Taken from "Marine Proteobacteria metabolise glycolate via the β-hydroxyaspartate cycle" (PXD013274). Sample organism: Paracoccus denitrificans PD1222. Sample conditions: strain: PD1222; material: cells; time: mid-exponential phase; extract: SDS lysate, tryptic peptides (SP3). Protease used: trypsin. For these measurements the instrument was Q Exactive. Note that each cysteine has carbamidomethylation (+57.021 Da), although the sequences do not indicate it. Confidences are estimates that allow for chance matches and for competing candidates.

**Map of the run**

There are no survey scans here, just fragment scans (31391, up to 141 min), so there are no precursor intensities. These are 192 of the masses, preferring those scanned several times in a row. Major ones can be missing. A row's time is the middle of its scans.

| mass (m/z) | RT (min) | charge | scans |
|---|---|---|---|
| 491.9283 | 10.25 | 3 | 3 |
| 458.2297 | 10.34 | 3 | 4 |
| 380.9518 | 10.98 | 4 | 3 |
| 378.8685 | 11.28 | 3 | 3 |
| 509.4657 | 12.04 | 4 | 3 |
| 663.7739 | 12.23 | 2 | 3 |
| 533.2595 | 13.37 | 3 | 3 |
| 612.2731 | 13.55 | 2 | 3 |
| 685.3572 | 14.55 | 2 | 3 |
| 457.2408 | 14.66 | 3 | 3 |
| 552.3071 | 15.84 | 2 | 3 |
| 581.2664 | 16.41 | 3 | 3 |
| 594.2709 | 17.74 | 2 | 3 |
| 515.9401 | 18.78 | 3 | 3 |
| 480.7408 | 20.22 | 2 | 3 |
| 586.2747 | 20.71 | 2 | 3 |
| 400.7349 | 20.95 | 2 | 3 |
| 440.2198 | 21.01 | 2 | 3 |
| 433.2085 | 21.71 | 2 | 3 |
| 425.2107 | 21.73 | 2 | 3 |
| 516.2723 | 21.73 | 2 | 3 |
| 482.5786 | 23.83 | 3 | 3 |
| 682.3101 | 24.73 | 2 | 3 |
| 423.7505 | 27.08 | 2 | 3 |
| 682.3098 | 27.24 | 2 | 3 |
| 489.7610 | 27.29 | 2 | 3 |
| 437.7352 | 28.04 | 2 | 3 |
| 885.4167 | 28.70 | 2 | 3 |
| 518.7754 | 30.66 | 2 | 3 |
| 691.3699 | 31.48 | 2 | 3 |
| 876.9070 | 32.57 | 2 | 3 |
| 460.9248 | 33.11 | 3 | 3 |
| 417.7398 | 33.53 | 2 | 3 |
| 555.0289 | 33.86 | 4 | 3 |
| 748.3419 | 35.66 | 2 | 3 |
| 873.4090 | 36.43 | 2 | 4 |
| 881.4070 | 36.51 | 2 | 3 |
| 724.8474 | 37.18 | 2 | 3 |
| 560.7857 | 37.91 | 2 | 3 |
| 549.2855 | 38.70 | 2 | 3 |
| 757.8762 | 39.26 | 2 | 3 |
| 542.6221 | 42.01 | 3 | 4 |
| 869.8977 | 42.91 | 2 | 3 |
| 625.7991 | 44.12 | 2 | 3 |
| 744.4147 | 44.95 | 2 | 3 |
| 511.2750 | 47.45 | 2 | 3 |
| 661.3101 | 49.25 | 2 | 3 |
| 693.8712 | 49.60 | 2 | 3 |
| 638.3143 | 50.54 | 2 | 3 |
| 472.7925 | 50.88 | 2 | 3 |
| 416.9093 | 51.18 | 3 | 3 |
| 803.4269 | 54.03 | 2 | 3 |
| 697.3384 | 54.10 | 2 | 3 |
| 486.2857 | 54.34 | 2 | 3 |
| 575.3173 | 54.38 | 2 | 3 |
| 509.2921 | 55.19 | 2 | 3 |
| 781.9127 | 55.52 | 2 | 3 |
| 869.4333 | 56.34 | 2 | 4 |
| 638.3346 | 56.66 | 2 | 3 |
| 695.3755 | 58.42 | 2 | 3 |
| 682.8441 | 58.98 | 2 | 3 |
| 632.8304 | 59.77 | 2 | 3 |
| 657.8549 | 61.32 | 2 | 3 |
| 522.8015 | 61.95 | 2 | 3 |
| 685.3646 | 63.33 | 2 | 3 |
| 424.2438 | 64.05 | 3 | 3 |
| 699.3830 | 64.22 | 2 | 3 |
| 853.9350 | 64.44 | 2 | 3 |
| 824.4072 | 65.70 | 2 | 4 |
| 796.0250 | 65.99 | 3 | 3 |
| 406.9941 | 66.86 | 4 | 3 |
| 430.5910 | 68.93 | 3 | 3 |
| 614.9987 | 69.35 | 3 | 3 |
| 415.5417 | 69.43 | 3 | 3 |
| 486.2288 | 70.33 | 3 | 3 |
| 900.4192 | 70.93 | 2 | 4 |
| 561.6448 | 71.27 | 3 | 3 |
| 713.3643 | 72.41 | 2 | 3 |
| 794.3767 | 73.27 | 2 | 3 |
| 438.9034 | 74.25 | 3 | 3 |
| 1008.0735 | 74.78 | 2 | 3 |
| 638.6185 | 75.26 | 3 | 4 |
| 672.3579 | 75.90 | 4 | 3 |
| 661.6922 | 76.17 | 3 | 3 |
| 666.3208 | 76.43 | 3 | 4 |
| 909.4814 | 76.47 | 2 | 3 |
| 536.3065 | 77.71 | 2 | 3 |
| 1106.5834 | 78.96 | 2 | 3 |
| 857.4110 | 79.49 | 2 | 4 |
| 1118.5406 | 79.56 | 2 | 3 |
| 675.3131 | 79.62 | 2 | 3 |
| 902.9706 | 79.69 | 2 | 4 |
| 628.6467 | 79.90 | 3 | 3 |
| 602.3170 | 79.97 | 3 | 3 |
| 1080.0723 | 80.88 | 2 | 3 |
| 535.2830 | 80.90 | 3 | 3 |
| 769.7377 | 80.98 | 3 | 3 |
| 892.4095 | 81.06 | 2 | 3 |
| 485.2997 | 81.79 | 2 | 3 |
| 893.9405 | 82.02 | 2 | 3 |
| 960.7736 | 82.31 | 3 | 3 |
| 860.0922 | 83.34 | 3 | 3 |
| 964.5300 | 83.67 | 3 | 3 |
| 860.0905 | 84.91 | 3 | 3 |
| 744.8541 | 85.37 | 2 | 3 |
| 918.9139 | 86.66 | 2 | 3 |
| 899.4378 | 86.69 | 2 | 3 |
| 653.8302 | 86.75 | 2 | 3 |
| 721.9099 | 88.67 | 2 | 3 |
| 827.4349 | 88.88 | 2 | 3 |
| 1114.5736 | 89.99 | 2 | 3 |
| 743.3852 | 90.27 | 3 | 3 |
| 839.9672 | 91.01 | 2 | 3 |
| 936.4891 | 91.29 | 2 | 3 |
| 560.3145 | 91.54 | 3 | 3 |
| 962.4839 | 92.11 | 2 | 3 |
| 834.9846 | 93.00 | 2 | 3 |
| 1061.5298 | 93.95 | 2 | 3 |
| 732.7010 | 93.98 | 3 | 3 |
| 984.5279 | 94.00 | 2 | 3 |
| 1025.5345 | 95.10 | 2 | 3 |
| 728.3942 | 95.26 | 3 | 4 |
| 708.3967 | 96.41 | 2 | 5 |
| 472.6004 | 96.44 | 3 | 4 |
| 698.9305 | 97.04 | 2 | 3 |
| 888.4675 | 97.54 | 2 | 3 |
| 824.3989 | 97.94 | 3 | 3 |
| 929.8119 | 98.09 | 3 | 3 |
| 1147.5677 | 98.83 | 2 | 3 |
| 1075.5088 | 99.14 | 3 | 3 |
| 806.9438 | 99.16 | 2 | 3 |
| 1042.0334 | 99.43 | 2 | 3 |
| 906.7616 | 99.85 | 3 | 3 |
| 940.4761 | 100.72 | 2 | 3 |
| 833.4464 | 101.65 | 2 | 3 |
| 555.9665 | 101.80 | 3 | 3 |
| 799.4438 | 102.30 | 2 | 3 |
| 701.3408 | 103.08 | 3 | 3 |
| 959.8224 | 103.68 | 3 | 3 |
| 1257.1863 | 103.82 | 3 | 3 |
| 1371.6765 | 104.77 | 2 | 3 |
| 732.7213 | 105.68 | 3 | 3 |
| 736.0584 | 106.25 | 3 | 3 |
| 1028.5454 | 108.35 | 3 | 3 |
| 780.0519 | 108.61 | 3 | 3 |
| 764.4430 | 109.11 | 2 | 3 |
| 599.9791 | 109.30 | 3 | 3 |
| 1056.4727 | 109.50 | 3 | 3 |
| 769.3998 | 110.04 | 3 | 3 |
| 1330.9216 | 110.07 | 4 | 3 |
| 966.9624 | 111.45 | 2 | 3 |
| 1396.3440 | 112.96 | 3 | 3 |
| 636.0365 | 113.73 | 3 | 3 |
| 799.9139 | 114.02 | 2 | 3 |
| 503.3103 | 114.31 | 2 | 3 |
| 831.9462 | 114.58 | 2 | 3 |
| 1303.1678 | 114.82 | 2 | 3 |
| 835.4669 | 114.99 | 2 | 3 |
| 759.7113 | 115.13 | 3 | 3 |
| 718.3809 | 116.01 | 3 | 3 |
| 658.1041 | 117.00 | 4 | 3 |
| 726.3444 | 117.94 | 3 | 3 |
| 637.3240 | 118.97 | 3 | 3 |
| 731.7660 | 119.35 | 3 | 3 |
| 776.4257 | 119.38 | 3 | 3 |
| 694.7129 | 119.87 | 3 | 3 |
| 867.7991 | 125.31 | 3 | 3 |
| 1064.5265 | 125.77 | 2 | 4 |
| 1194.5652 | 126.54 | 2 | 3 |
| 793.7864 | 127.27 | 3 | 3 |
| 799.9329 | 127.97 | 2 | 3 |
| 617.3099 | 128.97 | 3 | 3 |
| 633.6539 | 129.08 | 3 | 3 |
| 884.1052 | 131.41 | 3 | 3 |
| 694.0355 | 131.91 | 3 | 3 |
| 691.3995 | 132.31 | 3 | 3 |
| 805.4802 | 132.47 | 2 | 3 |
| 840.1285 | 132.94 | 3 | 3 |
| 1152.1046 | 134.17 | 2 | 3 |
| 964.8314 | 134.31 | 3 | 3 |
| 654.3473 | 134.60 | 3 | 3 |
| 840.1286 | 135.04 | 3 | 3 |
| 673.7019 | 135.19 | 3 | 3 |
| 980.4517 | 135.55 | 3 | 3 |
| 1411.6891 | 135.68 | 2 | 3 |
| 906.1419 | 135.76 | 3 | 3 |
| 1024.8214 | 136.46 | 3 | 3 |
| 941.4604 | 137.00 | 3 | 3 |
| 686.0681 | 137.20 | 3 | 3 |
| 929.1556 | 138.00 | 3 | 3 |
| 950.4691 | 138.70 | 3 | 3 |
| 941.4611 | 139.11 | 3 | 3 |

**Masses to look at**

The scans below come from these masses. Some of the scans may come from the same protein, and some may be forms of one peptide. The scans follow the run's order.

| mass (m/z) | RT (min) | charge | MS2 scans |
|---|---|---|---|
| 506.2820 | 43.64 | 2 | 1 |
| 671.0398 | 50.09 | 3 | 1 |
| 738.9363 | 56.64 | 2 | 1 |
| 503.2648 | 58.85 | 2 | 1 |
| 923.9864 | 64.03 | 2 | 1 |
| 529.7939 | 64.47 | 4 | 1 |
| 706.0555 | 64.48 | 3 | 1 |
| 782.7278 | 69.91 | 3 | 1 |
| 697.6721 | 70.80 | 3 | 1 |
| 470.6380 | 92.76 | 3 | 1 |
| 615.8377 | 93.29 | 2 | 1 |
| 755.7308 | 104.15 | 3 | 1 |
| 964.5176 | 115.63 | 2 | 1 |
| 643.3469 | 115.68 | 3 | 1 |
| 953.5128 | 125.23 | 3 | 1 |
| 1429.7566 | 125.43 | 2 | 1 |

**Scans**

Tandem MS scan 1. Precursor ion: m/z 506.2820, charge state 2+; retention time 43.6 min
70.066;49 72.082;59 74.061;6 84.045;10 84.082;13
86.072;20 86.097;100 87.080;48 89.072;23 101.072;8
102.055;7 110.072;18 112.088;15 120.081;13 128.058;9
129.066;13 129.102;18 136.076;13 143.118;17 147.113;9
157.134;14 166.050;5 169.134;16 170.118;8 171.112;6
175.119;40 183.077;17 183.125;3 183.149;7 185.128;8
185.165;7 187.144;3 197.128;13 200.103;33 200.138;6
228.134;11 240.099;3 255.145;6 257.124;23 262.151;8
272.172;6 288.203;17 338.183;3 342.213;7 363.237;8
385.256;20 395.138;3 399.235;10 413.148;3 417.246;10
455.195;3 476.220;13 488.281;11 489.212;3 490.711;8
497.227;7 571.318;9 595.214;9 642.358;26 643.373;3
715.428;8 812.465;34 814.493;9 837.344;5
Best match: AQGIAADLPR (confidence 99%)
Fragment assignments: immonium P 70.066; immonium Q-NH3 84.045; immonium L/I 86.097; immonium Q 101.072; immonium R-NH3 112.088; y1 175.119; b2-NH3 183.077; b2 200.103; b3-NH3 240.099; y2-NH3 255.145; b3 257.124; y2 272.172; y3 385.256; y5 571.318; y6 642.358; y8 812.465

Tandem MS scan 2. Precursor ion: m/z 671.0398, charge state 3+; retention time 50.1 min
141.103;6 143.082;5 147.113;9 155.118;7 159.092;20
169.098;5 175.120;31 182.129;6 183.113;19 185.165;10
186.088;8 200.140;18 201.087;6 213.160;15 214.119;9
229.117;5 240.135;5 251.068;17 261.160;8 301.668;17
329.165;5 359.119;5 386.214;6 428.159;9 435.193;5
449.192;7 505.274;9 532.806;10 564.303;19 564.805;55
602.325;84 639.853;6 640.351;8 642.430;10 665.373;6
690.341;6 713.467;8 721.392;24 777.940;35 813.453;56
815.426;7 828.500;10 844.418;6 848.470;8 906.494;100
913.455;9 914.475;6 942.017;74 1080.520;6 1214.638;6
Best match: KAWALARPETATLPATTGR (confidence 99%)
Fragment assignments: internal-PA-CO 141.103; immonium W 159.092; internal-PA 169.098; y1 175.120; b2-H2O 182.129; b2-NH3 183.113; b2 200.140; y6++ 301.668; b3 386.214; y5 505.274; y6 602.325; b12-H2O++ 639.853; b12-NH3++ 640.351; precursor-NH3+++ 665.373; y14++ 721.392; y15++ 777.940; y16++ 813.453; y17++ 906.494; y18++ 942.017; y12 1214.638

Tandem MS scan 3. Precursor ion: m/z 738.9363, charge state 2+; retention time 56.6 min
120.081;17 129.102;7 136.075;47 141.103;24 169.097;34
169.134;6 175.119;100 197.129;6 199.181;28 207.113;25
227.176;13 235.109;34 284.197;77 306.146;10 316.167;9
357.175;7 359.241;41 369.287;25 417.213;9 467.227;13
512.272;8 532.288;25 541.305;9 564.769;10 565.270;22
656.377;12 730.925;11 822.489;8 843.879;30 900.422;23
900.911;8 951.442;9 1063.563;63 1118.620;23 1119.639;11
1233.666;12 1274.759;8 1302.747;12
Best match: LLGLPGNRPAEAIR (confidence 90%)
Fragment assignments: internal-PA-CO 141.103; internal-PA 169.097; y1 175.119; a2 199.181; b2 227.176; b3 284.197; y3 359.241; y10-NH3++ 532.288; y5-H2O 541.305; y6 656.377; y10-NH3 1063.563; b11 1118.620; y12-NH3 1233.666; a13 1274.759; b13 1302.747

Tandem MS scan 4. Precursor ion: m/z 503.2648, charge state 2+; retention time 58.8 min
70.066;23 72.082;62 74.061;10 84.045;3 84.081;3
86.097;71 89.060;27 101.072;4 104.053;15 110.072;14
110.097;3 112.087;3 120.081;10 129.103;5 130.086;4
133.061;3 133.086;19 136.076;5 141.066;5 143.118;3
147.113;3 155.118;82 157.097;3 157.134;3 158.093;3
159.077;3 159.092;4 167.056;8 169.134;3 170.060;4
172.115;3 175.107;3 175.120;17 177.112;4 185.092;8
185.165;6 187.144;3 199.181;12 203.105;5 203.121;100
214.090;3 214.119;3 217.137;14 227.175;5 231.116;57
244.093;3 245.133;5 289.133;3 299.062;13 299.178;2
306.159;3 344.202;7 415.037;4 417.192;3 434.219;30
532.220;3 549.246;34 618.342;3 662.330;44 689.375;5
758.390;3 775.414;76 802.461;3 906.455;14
Best match: VMLIDQMR (confidence 99%)
Fragment assignments: immonium V 72.082; immonium Q-NH3 84.045; immonium L/I 86.097; immonium Q 101.072; immonium M 104.053; immonium R-NH3 112.087; y1-NH3 158.093; y1 175.120; internal-LI-CO 199.181; a2 203.121; internal-ML-CO 217.137; internal-LI 227.175; b2 231.116; internal-DQ 244.093; internal-ML 245.133; y2-NH3 289.133; y2 306.159; b3 344.202; y3-NH3 417.192; y3 434.219; y4-NH3 532.220; y4 549.246; y5 662.330; y6-NH3 758.390; y6 775.414; y7 906.455

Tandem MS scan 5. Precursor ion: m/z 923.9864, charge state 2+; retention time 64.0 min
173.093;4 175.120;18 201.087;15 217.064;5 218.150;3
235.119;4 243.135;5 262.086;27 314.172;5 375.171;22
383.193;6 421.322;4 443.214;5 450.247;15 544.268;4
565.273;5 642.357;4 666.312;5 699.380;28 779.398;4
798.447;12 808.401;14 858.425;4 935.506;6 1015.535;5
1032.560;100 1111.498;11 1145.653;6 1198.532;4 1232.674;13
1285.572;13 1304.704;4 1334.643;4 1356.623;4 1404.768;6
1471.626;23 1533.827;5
Best match: AEIETASLPHVGPAAIDR (confidence 99%)
Fragment assignments: a2 173.093; y1 175.120; b2 201.087; internal-PH 235.119; internal-EI 243.135; b3 314.172; b4 443.214; b5 544.268; y6 642.357; y7 699.380; y8 798.447; y9 935.506; y10-NH3 1015.535; y10 1032.560; y11 1145.653; y12 1232.674; y14 1404.768
Another precursor seems to contribute: M(ox)NIDASSSTDSGVDFGAR, 2+, precursor 923.40. Ions: b2 262.086; b3 375.171; y4 450.247; y5 565.273; y8 808.401; y11 1111.498; y12 1198.532; y13 1285.572; y15 1471.626

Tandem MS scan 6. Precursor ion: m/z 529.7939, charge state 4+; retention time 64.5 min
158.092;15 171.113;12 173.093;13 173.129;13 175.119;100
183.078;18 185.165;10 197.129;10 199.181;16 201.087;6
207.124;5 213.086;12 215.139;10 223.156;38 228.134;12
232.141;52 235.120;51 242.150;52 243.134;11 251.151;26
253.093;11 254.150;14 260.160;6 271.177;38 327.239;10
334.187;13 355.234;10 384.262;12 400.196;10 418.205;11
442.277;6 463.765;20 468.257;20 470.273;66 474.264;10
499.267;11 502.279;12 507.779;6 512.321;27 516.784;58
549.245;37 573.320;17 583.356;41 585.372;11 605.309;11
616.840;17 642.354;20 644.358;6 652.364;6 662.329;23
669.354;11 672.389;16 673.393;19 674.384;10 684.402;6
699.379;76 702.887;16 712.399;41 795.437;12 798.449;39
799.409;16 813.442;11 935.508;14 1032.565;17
Compared with scan 5, the neutral mass is about 269.19 Da heavier. Shared peaks include that scan's y1, y6, y7, y8, y9 and y10. Shifted by that mass: that scan's b2 to 470.273 (b4 here), b3 to 583.356 (b5 here), b4 to 712.399 (b6 here), b5 to 813.442 (b7 here).
Best match: LRAEIETASLPHVGPAAIDR (confidence 99%)
Fragment assignments: y1-NH3 158.092; internal-TA 173.093; y1 175.119; internal-AE-H2O 183.078; internal-AE 201.087; internal-PH-CO 207.124; internal-EI-CO 215.139; internal-PH 235.120; internal-EI 243.134; internal-VGP 254.150; internal-PHV 334.187; a4 442.277; y9++ 468.257; b4 470.273; y4 474.264; y10-H2O++ 507.779; y10++ 516.784; y11++ 573.320; b5 583.356; y12++ 616.840; y6 642.354; y13++ 652.364; a6 684.402; y7 699.379; y14++ 702.887; b6 712.399; b7-H2O 795.437; y8 798.449; b7 813.442; y9 935.508; y10 1032.565

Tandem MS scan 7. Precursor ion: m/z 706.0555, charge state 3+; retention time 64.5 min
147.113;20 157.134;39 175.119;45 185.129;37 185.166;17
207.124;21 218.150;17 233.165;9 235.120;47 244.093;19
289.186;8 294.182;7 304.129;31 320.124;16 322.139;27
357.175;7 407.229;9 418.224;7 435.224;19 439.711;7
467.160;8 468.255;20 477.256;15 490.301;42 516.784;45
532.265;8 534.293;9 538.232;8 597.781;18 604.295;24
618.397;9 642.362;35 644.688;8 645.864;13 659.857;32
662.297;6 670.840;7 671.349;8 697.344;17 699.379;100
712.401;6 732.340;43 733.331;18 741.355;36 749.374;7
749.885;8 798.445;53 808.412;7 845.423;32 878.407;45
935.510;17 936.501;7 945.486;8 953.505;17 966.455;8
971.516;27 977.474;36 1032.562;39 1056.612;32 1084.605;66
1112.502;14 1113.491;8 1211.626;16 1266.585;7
The same neutral mass as scan 6, in a different charge state and at about the same time. Shared peaks include that scan's y1, y6, y7, y8, y9, y9++, y10 and y10++.
Best match: LRAEIETASLPHVGPAAIDR (confidence 90%)
Fragment assignments: y1 175.119; b7++ 407.229; y9++ 468.255; b9-H2O++ 477.256; y10++ 516.784; b10-NH3++ 534.293; y6 642.362; b12++ 659.857; y7 699.379; b6 712.401; y8 798.445; y9 935.510; b9-H2O 953.505; b9 971.516; y10 1032.562; a10 1056.612; b10 1084.605

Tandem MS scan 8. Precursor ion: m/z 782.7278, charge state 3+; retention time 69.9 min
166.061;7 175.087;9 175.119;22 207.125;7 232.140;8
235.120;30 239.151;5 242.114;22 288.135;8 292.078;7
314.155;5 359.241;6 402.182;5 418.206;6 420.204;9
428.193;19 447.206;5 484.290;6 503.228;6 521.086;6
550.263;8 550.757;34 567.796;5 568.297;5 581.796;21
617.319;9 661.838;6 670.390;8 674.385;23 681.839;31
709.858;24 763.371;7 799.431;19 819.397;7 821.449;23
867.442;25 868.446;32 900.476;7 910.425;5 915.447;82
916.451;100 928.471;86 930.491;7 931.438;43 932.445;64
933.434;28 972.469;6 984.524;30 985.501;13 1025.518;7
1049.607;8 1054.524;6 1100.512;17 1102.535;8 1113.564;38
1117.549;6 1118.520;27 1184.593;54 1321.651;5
Best match: VRIDSVEEPHAEYFSVEAIR (confidence 99%)
Fragment assignments: y1 175.119; b2-NH3 239.151; y3 359.241; b4 484.290; b10++ 581.796; b11++ 617.319; b6 670.390; y6 674.385; b12++ 681.839; y12++ 709.858; b13++ 763.371; b7 799.431; y7 821.449; a8 900.476; b8 928.471; y8 984.524; b9 1025.518; y9 1113.564; y10 1184.593; y11 1321.651

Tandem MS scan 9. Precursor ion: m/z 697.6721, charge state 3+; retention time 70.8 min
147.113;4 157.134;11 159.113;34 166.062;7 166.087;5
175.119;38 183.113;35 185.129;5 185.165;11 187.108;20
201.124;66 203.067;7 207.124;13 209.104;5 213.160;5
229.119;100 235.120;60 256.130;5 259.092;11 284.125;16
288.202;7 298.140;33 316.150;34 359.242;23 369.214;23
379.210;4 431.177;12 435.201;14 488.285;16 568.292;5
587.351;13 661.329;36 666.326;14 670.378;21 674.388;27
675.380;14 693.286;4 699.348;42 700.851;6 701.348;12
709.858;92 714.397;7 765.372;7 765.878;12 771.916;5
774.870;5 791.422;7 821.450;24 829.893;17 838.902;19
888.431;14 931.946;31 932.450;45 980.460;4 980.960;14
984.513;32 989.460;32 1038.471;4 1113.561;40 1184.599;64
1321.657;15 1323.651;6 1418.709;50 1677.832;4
Relative to scan 8, the neutral mass is about 255.17 Da lighter. Shared peaks include scan 8's y3, y6, y7, y8, y9, y10, y11 and y12++. Moved by the same mass: scan 8's b4 to 229.119 (b2 here).
Best match: IDSVEEPHAEYFSVEAIR (confidence 99%)
Fragment assignments: internal-AI-CO 157.134; internal-SV-CO 159.113; y1 175.119; internal-AI 185.129; internal-SV 187.108; a2 201.124; internal-DS 203.067; internal-PH-CO 207.124; internal-HA 209.104; b2 229.119; internal-PH 235.120; internal-EE 259.092; y2 288.202; b3-H2O 298.140; b3 316.150; y3 359.242; internal-DSVE 431.177; internal-EPHA 435.201; y4 488.285; y5 587.351; y11++ 661.329; y6 674.388; y12-H2O++ 700.851; y12-NH3++ 701.348; y12++ 709.858; y13-H2O++ 765.372; y13-NH3++ 765.878; y7 821.450; y14-H2O++ 829.893; y14++ 838.902; y15++ 888.431; y16++ 931.946; y16++ iso1 932.450; y17-H2O++ 980.460; y17-NH3++ 980.960; y8 984.513; y17++ 989.460; y9 1113.561; y10 1184.599; y11 1321.657; y12 1418.709

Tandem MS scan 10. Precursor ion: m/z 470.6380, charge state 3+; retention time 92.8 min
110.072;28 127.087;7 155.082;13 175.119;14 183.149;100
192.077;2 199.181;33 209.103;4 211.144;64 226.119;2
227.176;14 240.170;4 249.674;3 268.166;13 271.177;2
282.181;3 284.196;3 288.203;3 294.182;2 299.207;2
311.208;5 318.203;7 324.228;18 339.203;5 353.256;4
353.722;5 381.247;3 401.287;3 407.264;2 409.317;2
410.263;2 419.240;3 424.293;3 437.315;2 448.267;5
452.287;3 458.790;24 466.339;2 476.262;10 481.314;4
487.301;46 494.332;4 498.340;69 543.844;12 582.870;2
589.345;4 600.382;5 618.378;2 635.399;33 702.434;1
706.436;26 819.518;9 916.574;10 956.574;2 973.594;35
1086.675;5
Best match: PLLIGPLAHPLIR (confidence 99%)
Fragment assignments: immonium H 110.072; internal-GP-CO 127.087; internal-GP 155.082; y1 175.119; a2 183.149; internal-LL-CO 199.181; internal-AH 209.103; b2 211.144; internal-LL 227.176; y4++ 249.674; internal-IGP 268.166; y2-NH3 271.177; internal-PLA 282.181; internal-LIG 284.196; y2 288.203; y5++ 318.203; b3 324.228; internal-GPLA 339.203; y6++ 353.722; internal-LIGP 381.247; y3 401.287; a4 409.317; y7++ 410.263; internal-PLAH 419.240; b4 437.315; y8++ 458.790; a5 466.339; y4-NH3 481.314; y9++ 487.301; b5 494.332; y4 498.340; y10++ 543.844; y11++ 600.382; y5-NH3 618.378; y5 635.399; y6 706.436; y7 819.518; y8 916.574; y9-NH3 956.574; y9 973.594; y10 1086.675

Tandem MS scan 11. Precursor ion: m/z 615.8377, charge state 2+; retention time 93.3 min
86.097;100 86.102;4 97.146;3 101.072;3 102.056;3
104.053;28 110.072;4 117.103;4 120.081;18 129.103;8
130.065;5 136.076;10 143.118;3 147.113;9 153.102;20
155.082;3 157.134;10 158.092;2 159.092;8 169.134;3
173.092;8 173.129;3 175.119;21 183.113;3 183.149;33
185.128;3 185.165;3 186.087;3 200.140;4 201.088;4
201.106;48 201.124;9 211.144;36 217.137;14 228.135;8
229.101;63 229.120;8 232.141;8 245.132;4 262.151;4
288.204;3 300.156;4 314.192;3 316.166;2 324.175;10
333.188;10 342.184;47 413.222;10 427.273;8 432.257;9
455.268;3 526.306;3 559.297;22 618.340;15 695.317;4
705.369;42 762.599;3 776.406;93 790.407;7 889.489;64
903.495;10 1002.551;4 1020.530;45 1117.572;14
Best match: LPMIASWVASR (confidence 99%)
Fragment assignments: immonium L/I 86.097; immonium M 104.053; internal-IA-CO 157.134; y1-NH3 158.092; immonium W 159.092; y1 175.119; a2 183.149; internal-IA 185.128; internal-PM-CO 201.106; b2 211.144; internal-MI-CO 217.137; internal-PM 229.101; internal-MI 245.132; y2 262.151; a3 314.192; b3-H2O 324.175; y3 333.188; b3 342.184; internal-PMIA 413.222; a4 427.273; y4 432.257; b4 455.268; b5 526.306; y10++ 559.297; y5 618.340; y6 705.369; y7 776.406; y8 889.489; y9 1020.530

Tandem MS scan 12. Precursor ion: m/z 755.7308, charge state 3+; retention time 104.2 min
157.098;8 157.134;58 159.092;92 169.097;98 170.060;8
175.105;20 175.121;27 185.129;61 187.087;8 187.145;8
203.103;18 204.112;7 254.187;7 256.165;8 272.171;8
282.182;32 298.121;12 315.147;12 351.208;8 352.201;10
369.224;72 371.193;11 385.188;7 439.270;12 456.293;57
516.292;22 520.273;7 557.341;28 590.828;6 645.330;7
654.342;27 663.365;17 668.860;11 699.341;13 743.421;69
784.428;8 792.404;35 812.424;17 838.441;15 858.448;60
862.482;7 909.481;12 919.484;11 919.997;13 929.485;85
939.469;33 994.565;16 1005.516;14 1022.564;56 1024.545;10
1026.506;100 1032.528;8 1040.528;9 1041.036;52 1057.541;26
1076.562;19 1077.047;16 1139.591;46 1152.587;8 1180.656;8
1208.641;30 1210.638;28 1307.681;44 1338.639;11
Best match: LAAGDDRLPLWQADWTPALR (confidence 99%)
Fragment assignments: a2 157.134; immonium W 159.092; internal-PA 169.097; y1 175.121; b2 185.129; b3 256.165; internal-PAL 282.182; internal-WQ 315.147; internal-WTP 385.188; y4-NH3 439.270; y4 456.293; y9-H2O++ 520.273; y5 557.341; b12++ 668.860; b7 699.341; y6 743.421; a8 784.428; b8 812.424; y7 858.448; b9 909.481; y15++ 919.484; y8 929.485; a10 994.565; y17++ 1005.516; b10 1022.564; y18-NH3++ 1032.528; y9-NH3 1040.528; y18++ 1041.036; y9 1057.541; y19++ 1076.562; a11 1180.656; b11 1208.641

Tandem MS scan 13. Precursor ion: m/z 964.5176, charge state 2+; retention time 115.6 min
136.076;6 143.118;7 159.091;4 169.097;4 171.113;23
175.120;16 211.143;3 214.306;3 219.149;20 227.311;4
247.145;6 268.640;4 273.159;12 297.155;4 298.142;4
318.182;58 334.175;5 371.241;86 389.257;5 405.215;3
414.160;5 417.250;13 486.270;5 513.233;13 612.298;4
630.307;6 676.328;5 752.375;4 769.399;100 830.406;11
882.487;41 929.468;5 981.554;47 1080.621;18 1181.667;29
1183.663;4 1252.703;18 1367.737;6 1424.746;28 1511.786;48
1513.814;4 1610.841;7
Best match: AVFVSGDATVVLPWDPVR (confidence 99%)
Fragment assignments: a2 143.118; immonium W 159.091; b2 171.113; y1 175.120; internal-LP 211.143; internal-VF-CO 219.149; internal-VF 247.145; b3 318.182; internal-FVS 334.175; y3 371.241; a4 389.257; b4 417.250; y4 486.270; b7 676.328; y6-NH3 752.375; y6 769.399; b9-H2O 830.406; y7 882.487; b10-H2O 929.468; y8 981.554; y9 1080.621; y10 1181.667; y11 1252.703; y12 1367.737; y13 1424.746; y14 1511.786; y15 1610.841

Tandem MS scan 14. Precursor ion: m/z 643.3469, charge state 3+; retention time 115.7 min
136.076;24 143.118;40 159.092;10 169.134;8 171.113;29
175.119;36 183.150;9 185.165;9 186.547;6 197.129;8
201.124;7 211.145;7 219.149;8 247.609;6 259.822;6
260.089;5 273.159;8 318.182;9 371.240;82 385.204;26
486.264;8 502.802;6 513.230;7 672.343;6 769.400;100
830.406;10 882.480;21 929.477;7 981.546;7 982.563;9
The same neutral mass as scan 13, in a different charge state and at about the same time. Shared peaks include that scan's b2, b3, y1, y3, y4, y6, y7 and y8.
Best match: AVFVSGDATVVLPWDPVR (confidence 99%)
Fragment assignments: a2 143.118; immonium W 159.092; internal-PV-CO 169.134; b2 171.113; y1 175.119; internal-LP-CO 183.150; internal-PV 197.129; internal-TV 201.124; internal-LP 211.145; internal-SGD 260.089; b3 318.182; y3 371.240; y6++ 385.204; y4 486.264; y5 672.343; y6 769.400; b9-H2O 830.406; y7 882.480; b10-H2O 929.477; y8 981.546

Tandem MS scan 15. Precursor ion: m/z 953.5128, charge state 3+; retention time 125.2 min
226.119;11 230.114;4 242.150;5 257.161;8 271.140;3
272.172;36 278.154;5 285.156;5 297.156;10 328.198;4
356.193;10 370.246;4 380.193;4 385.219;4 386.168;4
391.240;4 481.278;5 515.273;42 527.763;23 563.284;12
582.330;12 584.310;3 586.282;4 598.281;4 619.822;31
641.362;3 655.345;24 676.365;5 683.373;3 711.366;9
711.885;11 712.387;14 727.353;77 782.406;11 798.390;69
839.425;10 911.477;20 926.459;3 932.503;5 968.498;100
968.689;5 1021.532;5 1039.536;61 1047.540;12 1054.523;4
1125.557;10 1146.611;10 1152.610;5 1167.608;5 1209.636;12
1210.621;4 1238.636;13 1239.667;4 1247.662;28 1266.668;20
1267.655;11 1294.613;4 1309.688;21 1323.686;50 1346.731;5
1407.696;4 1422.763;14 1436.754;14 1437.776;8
Best match: LAPQATEAGSLQAALIGGGLAGIAPDGWPR (confidence 99%)
Fragment assignments: internal-PQ 226.119; internal-LQ 242.150; internal-QAA 271.140; y2 272.172; internal-IGGG 285.156; internal-APQ 297.156; b5 481.278; y4 515.273; b6 582.330; internal-PQATEA 598.281; a7 683.373; b7 711.366; y6 727.353; b8 782.406; y7 798.390; b9 839.425; y8 911.477; b10 926.459; y9 968.498; b11-H2O 1021.532; b11 1039.536; y11 1152.610; b12 1167.608; y12 1209.636; b13 1238.636; y13 1266.668; b14 1309.688; y14 1323.686; b15 1422.763; y15 1436.754

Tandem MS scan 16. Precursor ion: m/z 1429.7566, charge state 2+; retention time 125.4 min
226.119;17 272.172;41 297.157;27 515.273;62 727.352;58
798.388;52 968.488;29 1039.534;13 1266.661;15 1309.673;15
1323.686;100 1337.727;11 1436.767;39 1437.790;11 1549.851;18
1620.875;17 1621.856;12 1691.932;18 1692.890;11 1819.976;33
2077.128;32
The same neutral mass as scan 15, at another charge and at about the same time. Shared peaks include scan 15's y2, y4, y6, y7, y9, y13, y14 and y15.
Best match: LAPQATEAGSLQAALIGGGLAGIAPDGWPR (confidence 99%)
Fragment assignments: internal-PQ 226.119; y2 272.172; internal-APQ 297.157; y4 515.273; y6 727.352; y7 798.388; y9 968.488; b11 1039.534; y13 1266.661; b14 1309.673; y14 1323.686; y28++ 1337.727; y15 1436.767; y16 1549.851; y17 1620.875; y18 1691.932; b20 1819.976; y22 2077.128

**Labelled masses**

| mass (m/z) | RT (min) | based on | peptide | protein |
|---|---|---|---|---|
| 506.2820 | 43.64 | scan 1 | AQGIAADLPR | Adenine DNA glycosylase (A1B3U5) |
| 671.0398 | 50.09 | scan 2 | KAWALARPETATLPATTGR | Adenine DNA glycosylase (A1B3U5) |
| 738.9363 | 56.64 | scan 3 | LLGLPGNRPAEAIR | ADP-ribose pyrophosphatase (A1B8T2) |
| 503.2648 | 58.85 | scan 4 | VMLIDQMR | ADP-ribose pyrophosphatase (A1B8T2) |
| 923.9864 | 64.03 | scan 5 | AEIETASLPHVGPAAIDR | ADP-ribose pyrophosphatase (A1B8T2) |
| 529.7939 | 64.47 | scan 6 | LRAEIETASLPHVGPAAIDR | ADP-ribose pyrophosphatase (A1B8T2) |
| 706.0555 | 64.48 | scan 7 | LRAEIETASLPHVGPAAIDR | ADP-ribose pyrophosphatase (A1B8T2) |
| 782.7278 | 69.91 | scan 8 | VRIDSVEEPHAEYFSVEAIR | ADP-ribose pyrophosphatase (A1B8T2) |
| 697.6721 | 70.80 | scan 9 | IDSVEEPHAEYFSVEAIR | ADP-ribose pyrophosphatase (A1B8T2) |
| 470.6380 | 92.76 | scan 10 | PLLIGPLAHPLIR | ADP-ribose pyrophosphatase (A1B8T2) |
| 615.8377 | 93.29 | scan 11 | LPMIASWVASR | ADP-ribose pyrophosphatase (A1B8T2) |
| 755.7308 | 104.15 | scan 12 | LAAGDDRLPLWQADWTPALR | ADP-ribose pyrophosphatase (A1B8T2) |
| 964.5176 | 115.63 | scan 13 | AVFVSGDATVVLPWDPVR | ADP-ribose pyrophosphatase (A1B8T2) |
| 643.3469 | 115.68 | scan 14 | AVFVSGDATVVLPWDPVR | ADP-ribose pyrophosphatase (A1B8T2) |
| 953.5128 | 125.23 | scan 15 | LAPQATEAGSLQAALIGGGLAGIAPDGWPR | ADP-ribose pyrophosphatase (A1B8T2) |
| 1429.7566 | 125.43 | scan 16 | LAPQATEAGSLQAALIGGGLAGIAPDGWPR | ADP-ribose pyrophosphatase (A1B8T2) |

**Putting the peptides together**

- Scans 1 and 2: 2 peptides of Adenine DNA glycosylase (Pden_2097, A1B3U5). These scans cover residues 188-197 and 305-323 of its 328 residues.
- Scans 3, 4, 5, 6, 7, 8, 9, 10, 11, 12, 13, 14, 15 and 16: 11 peptides of ADP-ribose pyrophosphatase (Pden_3860, A1B8T2). These scans cover residues 2-14, 17-66, 109-122, 125-175, 192-209 and 212-219 of its 368 residues.